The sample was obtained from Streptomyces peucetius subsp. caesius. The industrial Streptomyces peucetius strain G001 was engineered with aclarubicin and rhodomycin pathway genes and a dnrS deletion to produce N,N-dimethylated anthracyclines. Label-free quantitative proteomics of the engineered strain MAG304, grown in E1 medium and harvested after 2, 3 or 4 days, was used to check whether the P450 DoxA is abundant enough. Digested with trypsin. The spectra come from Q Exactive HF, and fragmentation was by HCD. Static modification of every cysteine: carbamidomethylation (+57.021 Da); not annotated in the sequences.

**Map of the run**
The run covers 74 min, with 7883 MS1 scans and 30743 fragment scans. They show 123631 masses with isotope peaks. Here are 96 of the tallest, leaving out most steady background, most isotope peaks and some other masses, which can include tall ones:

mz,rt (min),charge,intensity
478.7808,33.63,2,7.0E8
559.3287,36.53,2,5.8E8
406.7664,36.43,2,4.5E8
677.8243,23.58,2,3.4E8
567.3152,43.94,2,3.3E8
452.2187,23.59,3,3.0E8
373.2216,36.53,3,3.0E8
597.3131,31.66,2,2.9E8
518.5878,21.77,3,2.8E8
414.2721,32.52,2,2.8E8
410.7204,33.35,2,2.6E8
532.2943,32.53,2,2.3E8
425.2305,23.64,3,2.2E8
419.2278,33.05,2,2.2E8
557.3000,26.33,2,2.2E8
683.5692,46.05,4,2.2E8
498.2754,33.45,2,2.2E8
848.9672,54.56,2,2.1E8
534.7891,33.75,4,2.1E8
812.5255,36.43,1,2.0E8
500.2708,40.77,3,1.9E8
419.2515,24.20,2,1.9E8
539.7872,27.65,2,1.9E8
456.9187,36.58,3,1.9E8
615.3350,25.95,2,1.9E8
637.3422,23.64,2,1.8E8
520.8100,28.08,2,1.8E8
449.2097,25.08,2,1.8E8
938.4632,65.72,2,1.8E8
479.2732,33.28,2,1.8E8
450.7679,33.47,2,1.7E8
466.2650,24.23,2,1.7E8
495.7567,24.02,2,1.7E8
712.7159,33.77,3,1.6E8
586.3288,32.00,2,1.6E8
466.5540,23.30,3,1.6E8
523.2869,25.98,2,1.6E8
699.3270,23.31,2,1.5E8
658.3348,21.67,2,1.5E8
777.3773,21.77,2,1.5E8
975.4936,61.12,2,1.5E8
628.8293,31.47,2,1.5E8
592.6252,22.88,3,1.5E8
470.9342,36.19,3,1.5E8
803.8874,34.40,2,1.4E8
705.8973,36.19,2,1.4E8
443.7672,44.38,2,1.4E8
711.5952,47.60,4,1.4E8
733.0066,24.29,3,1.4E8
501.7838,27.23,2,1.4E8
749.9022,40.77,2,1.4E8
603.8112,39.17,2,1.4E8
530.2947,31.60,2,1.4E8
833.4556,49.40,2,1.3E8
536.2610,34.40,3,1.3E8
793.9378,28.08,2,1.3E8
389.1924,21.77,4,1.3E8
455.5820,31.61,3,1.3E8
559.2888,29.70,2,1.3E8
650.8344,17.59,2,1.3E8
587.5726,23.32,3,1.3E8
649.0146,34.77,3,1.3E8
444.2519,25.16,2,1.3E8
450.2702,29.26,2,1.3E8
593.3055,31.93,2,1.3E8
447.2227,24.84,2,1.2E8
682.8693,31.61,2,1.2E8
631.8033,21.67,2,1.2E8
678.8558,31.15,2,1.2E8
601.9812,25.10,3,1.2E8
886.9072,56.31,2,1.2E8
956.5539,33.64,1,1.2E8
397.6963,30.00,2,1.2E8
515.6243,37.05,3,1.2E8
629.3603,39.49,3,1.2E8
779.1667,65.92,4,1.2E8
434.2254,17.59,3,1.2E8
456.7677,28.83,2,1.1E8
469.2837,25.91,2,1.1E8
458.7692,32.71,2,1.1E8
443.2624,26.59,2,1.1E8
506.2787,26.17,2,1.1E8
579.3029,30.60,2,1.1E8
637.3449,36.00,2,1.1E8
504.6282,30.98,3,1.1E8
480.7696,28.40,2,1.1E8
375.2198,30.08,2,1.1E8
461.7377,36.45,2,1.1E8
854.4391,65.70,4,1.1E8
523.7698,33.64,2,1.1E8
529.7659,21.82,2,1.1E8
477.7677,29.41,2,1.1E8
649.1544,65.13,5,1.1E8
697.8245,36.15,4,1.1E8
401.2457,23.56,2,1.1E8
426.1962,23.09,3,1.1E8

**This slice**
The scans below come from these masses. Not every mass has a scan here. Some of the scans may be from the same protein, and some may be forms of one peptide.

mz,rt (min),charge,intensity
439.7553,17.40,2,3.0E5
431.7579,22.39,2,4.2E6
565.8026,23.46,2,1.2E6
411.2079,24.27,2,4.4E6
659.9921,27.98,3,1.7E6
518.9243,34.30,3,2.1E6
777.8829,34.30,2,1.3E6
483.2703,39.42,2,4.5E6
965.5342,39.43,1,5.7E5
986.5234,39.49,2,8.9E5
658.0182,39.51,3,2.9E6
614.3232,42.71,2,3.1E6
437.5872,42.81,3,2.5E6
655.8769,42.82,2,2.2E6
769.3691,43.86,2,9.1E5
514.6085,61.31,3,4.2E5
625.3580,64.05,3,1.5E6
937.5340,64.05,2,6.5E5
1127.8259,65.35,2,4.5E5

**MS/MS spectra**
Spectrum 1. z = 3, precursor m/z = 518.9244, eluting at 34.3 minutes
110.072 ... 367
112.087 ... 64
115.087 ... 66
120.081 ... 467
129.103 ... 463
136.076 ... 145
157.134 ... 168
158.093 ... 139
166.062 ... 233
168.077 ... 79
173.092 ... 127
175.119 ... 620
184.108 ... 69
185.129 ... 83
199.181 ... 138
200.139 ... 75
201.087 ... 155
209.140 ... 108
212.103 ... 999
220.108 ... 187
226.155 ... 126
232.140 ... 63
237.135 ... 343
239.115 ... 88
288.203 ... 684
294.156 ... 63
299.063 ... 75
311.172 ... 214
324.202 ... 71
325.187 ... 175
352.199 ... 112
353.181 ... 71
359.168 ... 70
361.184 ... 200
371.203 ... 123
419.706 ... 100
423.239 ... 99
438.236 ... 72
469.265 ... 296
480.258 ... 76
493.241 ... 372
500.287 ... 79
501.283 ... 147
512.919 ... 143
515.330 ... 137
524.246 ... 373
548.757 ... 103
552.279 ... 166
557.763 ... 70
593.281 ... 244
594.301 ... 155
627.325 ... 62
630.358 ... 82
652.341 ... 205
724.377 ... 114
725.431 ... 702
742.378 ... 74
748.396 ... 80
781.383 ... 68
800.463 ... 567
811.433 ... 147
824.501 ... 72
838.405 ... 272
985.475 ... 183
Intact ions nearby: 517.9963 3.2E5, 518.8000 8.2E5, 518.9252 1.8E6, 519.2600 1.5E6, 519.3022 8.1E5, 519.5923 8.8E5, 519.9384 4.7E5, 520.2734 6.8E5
Assigned peaks: 175.119 y1, 361.184 y3, 524.246 y4, 652.341 y5, 781.383 y6, 838.405 y7, 419.706 y7++, 985.475 y8, 493.241 y8++, 557.763 y9++, 593.281 y10++, 548.757 y9-H2O++, 168.077 b2-H2O, 239.115 b3-H2O, 352.199 b4-H2O, 353.181 b4-NH3, 423.239 b5-H2O, 552.279 b6-H2O, 158.093 a2, 512.919 p-H2O+++, 112.087 immonium R-NH3, 120.081 immonium F, 136.076 immonium Y
Sequence: QGAIAEFGEKYGER
Probability: 0.99
Protein: Alanine--tRNA ligase (alaS, A0ABY6I5S0)

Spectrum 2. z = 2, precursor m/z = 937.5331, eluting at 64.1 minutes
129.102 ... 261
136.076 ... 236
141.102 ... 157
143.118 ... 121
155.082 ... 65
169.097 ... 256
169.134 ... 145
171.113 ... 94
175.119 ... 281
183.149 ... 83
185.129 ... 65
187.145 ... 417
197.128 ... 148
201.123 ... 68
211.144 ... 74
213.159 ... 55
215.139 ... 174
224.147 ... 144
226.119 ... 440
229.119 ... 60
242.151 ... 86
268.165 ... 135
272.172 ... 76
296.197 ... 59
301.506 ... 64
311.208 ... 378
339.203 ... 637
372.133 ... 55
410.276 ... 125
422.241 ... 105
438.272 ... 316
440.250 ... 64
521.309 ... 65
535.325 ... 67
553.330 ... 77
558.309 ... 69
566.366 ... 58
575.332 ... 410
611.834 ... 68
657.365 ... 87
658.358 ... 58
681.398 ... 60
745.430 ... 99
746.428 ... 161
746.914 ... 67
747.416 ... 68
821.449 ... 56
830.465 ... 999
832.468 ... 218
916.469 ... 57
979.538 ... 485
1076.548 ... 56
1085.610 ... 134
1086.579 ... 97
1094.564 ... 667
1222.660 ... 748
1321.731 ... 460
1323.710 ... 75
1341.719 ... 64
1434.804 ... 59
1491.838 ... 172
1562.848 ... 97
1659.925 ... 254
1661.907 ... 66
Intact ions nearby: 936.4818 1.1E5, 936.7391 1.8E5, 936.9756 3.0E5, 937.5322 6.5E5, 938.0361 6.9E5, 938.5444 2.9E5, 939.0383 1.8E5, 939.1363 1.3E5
Assigned peaks: 175.119 y1, 575.332 y5, 745.430 y7, 832.468 y8, 979.538 y9, 1094.564 y10, 1222.660 y11, 611.834 y11++, 1321.731 y12, 1434.804 y13, 1491.838 y14, 746.428 y14++, 1659.925 y16, 830.465 y16++, 215.139 b2, 440.250 b5, 553.330 b6, 558.309 y5-NH3, 1076.548 y10-H2O, 197.128 b2-H2O, 422.241 b5-H2O, 535.325 b6-H2O, 187.145 a2, 141.102 int. PA-CO, 143.118 int. GL-CO, 155.082 int. PG, 169.097 int. PA, 171.113 int. GL, 183.149 int. LP-CO, 211.144 int. LP, 213.159 int. LV, 226.119 int. PAG, 242.151 int. AGL, 268.165 int. GLP, 339.203 int. LPAG, 438.272 int. PAGLV, 566.366 int. PAGLVK
Sequence: TLPAGLVKDFSGLPGFVR
Probability: 0.99

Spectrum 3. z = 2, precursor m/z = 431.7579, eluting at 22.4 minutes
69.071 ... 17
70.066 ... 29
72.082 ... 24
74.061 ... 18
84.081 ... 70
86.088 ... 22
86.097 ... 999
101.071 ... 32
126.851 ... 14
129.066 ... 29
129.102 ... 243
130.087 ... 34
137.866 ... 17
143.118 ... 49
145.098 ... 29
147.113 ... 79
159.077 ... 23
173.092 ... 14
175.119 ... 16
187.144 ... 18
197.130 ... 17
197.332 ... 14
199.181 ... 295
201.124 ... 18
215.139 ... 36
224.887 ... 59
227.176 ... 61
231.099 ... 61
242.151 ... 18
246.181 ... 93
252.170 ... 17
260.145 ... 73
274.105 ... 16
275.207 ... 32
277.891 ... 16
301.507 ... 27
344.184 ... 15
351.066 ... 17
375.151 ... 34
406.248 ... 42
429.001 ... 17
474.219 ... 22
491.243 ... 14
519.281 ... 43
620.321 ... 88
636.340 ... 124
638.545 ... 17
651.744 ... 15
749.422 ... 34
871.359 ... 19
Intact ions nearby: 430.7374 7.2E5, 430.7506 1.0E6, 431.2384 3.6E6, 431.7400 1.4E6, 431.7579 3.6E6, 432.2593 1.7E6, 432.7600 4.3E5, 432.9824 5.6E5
Assigned peaks: 147.113 y1, 275.207 y2, 406.248 y3, 636.340 y5, 749.422 y6, 227.176 b2, 129.102 y1-H2O, 130.087 y1-NH3, 199.181 a2, 187.144 int. LT-CO, 197.130 int. LT-H2O, 215.139 int. LT, 231.099 int. TE, 260.145 int. MK, 344.184 int. LTE, 74.061 immonium T, 84.081 immonium K-NH3, 86.097 immonium L/I
Sequence: LLTEMKK
Probability: 0.98

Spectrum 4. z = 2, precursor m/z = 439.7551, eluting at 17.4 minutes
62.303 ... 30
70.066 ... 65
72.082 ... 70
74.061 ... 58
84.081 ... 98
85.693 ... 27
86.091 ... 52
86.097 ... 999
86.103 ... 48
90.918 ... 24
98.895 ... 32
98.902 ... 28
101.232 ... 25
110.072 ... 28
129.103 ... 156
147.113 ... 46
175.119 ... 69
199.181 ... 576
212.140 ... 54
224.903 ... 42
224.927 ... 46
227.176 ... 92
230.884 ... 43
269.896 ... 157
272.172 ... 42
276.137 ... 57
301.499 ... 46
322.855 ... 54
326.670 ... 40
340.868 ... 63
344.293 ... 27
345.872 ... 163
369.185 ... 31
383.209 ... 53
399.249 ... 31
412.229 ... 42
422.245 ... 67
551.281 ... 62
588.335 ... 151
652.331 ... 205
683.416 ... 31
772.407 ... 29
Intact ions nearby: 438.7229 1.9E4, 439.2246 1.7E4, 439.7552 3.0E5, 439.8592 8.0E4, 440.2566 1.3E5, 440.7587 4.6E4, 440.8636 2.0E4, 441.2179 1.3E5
Relative to scan 3, this peptide measures about 15.99 Da heavier. Recurring here: scan 3's b2 and y1. Shifted by that mass: that scan's y3 to 422.245, y5 to 652.331.
Assigned peaks: 147.113 y1, 422.245 y3, 551.281 y4, 652.331 y5, 326.670 y5++, 383.209 y6++, 227.176 b2, 129.103 y1-H2O, 588.335 y5-CH4SO, 199.181 a2, 276.137 int. M[Oxidation]K, 74.061 immonium T, 84.081 immonium K-NH3, 86.097 immonium L/I
Sequence: LLTEM[Oxidation]KK
Probability: 0.99

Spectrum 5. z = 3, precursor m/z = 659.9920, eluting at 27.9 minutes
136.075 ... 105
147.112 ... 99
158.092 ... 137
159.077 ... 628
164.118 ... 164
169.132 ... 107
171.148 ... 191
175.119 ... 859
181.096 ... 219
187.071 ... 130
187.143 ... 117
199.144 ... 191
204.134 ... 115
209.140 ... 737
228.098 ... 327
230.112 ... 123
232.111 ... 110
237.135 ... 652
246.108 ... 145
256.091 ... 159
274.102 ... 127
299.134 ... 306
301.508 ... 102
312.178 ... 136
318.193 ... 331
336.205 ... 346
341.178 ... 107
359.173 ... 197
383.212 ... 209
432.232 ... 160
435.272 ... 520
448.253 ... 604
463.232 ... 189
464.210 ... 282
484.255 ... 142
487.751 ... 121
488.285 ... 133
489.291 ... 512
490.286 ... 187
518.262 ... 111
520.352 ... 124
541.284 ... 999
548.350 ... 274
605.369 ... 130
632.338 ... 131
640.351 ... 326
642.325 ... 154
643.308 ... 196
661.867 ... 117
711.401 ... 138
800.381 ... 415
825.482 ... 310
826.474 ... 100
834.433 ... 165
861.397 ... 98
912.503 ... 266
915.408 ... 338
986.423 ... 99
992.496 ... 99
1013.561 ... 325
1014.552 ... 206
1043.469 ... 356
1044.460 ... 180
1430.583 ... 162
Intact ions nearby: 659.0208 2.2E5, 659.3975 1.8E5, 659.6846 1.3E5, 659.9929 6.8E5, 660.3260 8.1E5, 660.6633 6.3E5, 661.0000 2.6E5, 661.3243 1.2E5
Assigned peaks: 175.119 y1, 312.178 y2, 383.212 y3, 484.255 y4, 541.284 y5, 640.351 y6, 800.381 y7, 915.408 y8, 1043.469 y10, 1430.583 y15, 237.135 b2, 336.205 b3, 435.272 b4, 548.350 b5, 605.369 b6, 834.433 b9, 992.496 b11, 158.092 y1-NH3, 318.193 b3-H2O, 487.751 b11-H2O++, 209.140 a2, 159.077 int. TG, 171.148 int. VV-CO, 187.071 int. AD, 199.144 int. VV, 230.112 int. TGA, 256.091 int. GDT-H2O, 274.102 int. GDT
Sequence: HVVVIGGGDTGADCVGTAHR
Probability: 0.99
Protein: Glutamate synthase subunit beta (OGH68_08785, A0ABY6I3K6)

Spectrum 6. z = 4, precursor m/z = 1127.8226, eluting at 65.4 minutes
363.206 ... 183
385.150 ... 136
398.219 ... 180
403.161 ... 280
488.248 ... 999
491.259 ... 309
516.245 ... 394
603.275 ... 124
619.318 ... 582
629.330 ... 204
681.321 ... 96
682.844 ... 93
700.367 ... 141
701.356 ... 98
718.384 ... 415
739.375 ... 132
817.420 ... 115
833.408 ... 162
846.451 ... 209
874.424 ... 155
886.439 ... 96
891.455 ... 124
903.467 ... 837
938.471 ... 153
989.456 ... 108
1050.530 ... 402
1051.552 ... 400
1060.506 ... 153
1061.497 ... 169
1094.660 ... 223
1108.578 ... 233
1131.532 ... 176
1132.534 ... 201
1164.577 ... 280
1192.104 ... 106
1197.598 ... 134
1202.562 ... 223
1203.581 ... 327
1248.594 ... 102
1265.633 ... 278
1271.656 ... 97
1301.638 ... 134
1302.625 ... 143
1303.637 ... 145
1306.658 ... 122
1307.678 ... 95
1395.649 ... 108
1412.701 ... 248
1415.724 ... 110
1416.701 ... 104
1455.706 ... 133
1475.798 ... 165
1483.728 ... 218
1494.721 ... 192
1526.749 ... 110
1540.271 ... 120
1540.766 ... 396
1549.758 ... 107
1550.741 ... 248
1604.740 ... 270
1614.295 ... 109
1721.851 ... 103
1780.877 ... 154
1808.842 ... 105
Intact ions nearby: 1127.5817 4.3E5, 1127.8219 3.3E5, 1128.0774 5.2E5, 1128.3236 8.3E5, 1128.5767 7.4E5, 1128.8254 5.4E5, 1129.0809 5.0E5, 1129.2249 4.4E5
Assigned peaks: none
Sequence: no peptide assigned

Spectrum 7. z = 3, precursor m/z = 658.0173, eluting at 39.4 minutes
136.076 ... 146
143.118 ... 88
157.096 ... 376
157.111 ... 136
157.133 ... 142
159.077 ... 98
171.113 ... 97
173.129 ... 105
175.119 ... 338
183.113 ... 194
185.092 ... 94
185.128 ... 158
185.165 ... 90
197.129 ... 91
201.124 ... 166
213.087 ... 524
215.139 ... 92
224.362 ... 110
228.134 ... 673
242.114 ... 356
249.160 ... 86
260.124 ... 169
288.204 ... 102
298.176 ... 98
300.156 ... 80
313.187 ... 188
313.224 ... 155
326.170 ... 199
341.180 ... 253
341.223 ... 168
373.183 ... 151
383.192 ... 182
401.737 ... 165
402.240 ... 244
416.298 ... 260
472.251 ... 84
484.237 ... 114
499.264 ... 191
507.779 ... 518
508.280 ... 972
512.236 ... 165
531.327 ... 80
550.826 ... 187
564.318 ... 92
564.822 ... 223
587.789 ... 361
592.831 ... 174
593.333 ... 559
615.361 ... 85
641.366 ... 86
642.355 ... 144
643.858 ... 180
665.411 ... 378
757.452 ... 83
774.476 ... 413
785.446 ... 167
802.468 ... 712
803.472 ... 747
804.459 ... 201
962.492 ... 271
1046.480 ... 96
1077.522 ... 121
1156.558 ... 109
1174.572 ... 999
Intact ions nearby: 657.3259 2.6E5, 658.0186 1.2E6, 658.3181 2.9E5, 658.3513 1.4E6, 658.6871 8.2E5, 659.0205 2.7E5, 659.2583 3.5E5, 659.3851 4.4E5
Assigned peaks: 416.298 y3, 531.327 y4, 962.492 y9, 1077.522 y10, 1174.572 y11, 587.789 y11++, 157.096 b2, 228.134 b3, 341.223 b4, 1156.558 y11-H2O, 313.224 a4, 242.114 int. TGT-H2O, 260.124 int. TGT, 298.176 int. TVP
Sequence: GVALVTGTVPDGTSADDLRK
Probability: 0.90
Protein: Alanine--tRNA ligase (alaS, A0ABY6I5S0)

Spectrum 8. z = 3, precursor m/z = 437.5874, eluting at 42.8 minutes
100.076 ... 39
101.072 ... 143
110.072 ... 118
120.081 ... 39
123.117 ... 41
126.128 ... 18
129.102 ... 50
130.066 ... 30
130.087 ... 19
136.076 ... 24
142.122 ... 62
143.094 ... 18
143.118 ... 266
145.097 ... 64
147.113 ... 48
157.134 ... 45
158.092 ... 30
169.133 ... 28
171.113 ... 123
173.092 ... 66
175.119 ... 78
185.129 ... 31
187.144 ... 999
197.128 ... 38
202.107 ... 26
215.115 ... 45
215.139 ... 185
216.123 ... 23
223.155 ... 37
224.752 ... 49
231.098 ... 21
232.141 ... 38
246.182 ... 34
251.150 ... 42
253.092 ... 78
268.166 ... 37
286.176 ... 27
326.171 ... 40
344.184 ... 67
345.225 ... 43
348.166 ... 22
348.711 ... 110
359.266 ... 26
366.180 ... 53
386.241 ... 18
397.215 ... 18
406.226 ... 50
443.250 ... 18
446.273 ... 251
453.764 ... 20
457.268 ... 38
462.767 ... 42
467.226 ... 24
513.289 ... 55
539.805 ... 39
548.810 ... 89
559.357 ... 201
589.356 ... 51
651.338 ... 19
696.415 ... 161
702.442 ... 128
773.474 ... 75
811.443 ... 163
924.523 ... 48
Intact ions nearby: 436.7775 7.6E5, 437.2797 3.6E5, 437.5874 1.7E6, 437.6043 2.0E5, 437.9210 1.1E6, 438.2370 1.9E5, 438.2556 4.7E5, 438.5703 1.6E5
Assigned peaks: 175.119 y1, 232.141 y2, 345.225 y3, 446.273 y4, 559.357 y5, 696.415 y6, 348.711 y6++, 811.443 y7, 406.226 y7++, 924.523 y8, 462.767 y8++, 513.289 y9++, 548.810 y10++, 215.139 b2, 286.176 b3, 158.092 y1-NH3, 215.115 y2-NH3, 453.764 y8-H2O++, 539.805 y10-H2O++, 197.128 b2-H2O, 268.166 b3-H2O, 187.144 a2, 143.118 int. LG-CO, 145.097 int. AT-CO, 157.134 int. LA-CO, 171.113 int. LG, 173.092 int. AT, 185.129 int. LA, 223.155 int. HI-CO, 251.150 int. HI, 253.092 int. DH, 366.180 int. IDH, 467.226 int. TIDH, 110.072 immonium H
Sequence: TLATIDHITLGR
Probability: 0.99

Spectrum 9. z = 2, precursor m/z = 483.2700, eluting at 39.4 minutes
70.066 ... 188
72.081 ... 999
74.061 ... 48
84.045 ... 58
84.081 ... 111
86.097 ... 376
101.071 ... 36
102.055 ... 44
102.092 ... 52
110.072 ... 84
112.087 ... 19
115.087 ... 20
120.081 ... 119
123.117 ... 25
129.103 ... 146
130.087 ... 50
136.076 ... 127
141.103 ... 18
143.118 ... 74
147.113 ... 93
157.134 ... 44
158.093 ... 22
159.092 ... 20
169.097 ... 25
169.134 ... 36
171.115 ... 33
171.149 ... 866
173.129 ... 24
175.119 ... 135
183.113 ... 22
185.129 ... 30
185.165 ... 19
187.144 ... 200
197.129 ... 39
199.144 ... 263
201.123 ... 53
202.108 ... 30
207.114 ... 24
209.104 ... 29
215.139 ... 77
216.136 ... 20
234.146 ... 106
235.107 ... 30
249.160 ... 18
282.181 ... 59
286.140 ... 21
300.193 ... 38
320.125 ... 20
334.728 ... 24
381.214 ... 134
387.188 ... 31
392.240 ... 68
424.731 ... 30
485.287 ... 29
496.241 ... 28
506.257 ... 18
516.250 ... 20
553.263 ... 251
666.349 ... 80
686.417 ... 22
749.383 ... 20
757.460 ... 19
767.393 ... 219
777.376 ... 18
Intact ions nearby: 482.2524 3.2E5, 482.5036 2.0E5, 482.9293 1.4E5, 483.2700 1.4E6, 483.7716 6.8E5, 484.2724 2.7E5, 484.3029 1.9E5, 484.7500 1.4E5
Assigned peaks: 147.113 y1, 234.146 y2, 381.214 y3, 496.241 y4, 553.263 y5, 666.349 y6, 767.393 y7, 199.144 b2, 300.193 b3, 129.103 y1-H2O, 130.087 y1-NH3, 216.136 y2-H2O, 749.383 y7-H2O, 424.731 y8-H2O++, 282.181 b3-H2O, 171.149 a2, 173.129 int. VT-CO, 183.113 int. VT-H2O, 187.144 int. TI-CO, 197.129 int. TI-H2O, 201.123 int. VT, 207.114 int. FS-CO, 215.139 int. TI, 235.107 int. FS, 286.140 int. IGD, 320.125 int. GDF, 387.188 int. TIGD, 72.081 immonium V, 74.061 immonium T, 84.081 immonium K-NH3, 86.097 immonium L/I, 120.081 immonium F
Sequence: VVTIGDFSK
Probability: 0.99
Protein: Alanine--tRNA ligase (alaS, A0ABY6I5S0)

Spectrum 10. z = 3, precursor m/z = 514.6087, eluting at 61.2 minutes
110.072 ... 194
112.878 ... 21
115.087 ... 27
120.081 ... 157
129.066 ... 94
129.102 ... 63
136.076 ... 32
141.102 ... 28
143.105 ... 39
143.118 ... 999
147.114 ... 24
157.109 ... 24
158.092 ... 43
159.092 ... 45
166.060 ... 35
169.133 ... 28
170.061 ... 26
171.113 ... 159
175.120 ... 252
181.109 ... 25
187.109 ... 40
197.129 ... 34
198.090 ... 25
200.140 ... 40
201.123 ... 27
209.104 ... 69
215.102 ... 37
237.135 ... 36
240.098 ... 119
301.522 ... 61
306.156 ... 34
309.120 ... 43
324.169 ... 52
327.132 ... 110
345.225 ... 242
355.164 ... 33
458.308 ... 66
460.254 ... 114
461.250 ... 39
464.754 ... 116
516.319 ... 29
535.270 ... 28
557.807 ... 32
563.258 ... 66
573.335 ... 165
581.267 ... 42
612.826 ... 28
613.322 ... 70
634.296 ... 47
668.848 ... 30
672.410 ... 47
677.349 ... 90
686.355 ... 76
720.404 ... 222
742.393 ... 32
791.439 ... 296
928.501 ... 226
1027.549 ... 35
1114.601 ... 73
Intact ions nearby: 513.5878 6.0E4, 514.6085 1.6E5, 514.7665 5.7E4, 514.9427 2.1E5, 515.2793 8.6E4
Assigned peaks: 175.120 y1, 345.225 y3, 460.254 y4, 573.335 y5, 720.404 y6, 791.439 y7, 928.501 y8, 464.754 y8++, 1114.601 y10, 557.807 y10++, 686.355 y12++, 171.113 b2, 157.109 y1-H2O, 158.092 y1-NH3, 612.826 y11-H2O++, 613.322 y11-NH3++, 677.349 y12-H2O++, 143.118 a2, 181.109 int. HA-CO, 187.109 int. SV, 209.104 int. HA, 237.135 int. VH, 306.156 int. SVH-H2O, 324.169 int. SVH, 110.072 immonium H, 120.081 immonium F
Sequence: GIEQSVHAFLDAVR
Probability: 0.99

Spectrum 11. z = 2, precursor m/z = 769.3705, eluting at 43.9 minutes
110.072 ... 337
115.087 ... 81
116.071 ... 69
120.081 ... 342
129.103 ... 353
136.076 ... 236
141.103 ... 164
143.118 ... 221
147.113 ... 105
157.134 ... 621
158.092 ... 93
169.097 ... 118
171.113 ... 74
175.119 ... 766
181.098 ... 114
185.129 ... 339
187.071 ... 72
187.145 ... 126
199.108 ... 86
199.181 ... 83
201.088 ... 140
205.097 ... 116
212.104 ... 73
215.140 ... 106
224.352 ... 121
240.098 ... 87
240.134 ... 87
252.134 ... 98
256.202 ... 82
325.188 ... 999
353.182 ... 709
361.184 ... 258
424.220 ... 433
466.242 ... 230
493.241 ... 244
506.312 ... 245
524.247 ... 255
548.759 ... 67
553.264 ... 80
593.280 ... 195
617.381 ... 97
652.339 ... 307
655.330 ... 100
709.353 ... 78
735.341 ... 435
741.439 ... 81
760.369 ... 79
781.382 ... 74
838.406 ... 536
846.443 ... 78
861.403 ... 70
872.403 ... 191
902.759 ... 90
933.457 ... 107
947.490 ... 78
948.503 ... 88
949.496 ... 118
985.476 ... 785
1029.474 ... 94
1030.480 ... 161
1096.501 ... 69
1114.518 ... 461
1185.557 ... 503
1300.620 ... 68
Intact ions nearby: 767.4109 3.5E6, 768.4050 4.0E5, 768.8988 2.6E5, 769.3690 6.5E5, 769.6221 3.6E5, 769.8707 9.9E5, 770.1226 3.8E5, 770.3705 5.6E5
Compared with scan 1, this peptide measures about 17.02 Da lighter. Shared peaks include that scan's y3, y4, y5, y6, y7, y8, y8++ and y10++.
Assigned peaks: 175.119 y1, 361.184 y3, 524.247 y4, 652.339 y5, 781.382 y6, 838.406 y7, 985.476 y8, 493.241 y8++, 1114.518 y9, 1185.557 y10, 593.280 y10++, 240.098 b3, 353.182 b4, 424.220 b5, 553.264 b6, 158.092 y1-NH3, 1096.501 y9-H2O, 548.759 y9-H2O++, 212.104 a3, 325.188 a4, 760.369 p-H2O++, 157.134 int. AI-CO, 185.129 int. AI, 187.071 int. GE, 201.088 int. AE, 205.097 int. FG, 120.081 immonium F, 136.076 immonium Y
Sequence: [Gln->pyro-Glu]-QGAIAEFGEKYGER
Probability: 0.99
Protein: Alanine--tRNA ligase (alaS, A0ABY6I5S0)

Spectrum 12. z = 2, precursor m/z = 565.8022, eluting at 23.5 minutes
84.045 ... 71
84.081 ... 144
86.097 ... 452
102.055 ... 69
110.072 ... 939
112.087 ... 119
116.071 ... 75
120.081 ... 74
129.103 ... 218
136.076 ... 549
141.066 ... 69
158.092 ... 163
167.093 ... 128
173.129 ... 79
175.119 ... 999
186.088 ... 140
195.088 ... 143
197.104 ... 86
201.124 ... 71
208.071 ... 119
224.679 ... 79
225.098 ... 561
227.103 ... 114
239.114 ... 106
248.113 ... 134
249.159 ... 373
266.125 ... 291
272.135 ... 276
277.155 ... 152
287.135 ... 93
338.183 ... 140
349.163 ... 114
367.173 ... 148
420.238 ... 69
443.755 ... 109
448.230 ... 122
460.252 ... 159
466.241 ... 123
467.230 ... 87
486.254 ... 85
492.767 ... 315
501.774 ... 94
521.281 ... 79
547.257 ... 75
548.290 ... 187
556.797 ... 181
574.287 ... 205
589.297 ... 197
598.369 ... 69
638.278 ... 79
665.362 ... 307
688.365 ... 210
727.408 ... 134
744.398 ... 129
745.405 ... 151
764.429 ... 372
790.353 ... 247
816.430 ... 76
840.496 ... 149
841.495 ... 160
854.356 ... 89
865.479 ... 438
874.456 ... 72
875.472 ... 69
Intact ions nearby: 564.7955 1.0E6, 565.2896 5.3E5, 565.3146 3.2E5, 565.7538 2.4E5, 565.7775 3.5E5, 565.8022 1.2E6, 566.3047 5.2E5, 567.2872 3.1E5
Assigned peaks: 175.119 y1, 467.230 y3, 665.362 y5, 764.429 y6, 865.479 y7, 501.774 y8++, 266.125 b3, 367.173 b4, 466.241 b5, 158.092 y1-NH3, 287.135 y2-NH3, 492.767 y8-H2O++, 521.281 y9-H2O++, 248.113 b3-H2O, 349.163 b4-H2O, 448.230 b5-H2O, 556.797 p-H2O++, 167.093 int. GH-CO, 173.129 int. TV-CO, 195.088 int. GH, 201.124 int. TV, 239.114 int. HT, 338.183 int. HTV, 84.045 immonium E-H2O, 102.055 immonium E, 110.072 immonium H, 112.087 immonium R-NH3, 136.076 immonium Y
Sequence: AGHTVVVYER
Probability: 0.99
Protein: Glutamate synthase subunit beta (OGH68_08785, A0ABY6I3K6)

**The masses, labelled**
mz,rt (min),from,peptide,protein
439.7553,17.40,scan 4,LLTEM[Oxidation]KK,-
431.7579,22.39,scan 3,LLTEMKK,-
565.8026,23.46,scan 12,AGHTVVVYER,Glutamate synthase subunit beta (A0ABY6I3K6)
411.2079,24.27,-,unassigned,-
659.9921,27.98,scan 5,HVVVIGGGDTGADCVGTAHR,Glutamate synthase subunit beta (A0ABY6I3K6)
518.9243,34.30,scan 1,QGAIAEFGEKYGER,alaS
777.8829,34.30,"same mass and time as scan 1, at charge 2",QGAIAEFGEKYGER,alaS
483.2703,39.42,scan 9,VVTIGDFSK,alaS
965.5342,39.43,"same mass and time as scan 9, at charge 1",VVTIGDFSK,alaS
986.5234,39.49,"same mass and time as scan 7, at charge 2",GVALVTGTVPDGTSADDLRK,alaS
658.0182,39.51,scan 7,GVALVTGTVPDGTSADDLRK,alaS
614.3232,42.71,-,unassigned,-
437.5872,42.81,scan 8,TLATIDHITLGR,-
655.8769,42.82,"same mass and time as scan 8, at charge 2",TLATIDHITLGR,-
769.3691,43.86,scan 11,[Gln->pyro-Glu]-QGAIAEFGEKYGER,alaS
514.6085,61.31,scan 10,GIEQSVHAFLDAVR,-
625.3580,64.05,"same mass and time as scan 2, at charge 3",TLPAGLVKDFSGLPGFVR,-
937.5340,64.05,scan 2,TLPAGLVKDFSGLPGFVR,-
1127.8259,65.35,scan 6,unassigned,-

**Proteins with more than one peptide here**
- Scans 1, 7, 9 and 11: 3 peptides of Alanine--tRNA ligase (alaS, A0ABY6I5S0). These scans cover residues 648-661, 664-672 and 779-798 of its 889 residues.
- Scans 5 and 12: 2 peptides of Glutamate synthase subunit beta (OGH68_08785, A0ABY6I3K6). These scans cover residues 166-175 and 284-303 of its 486 residues.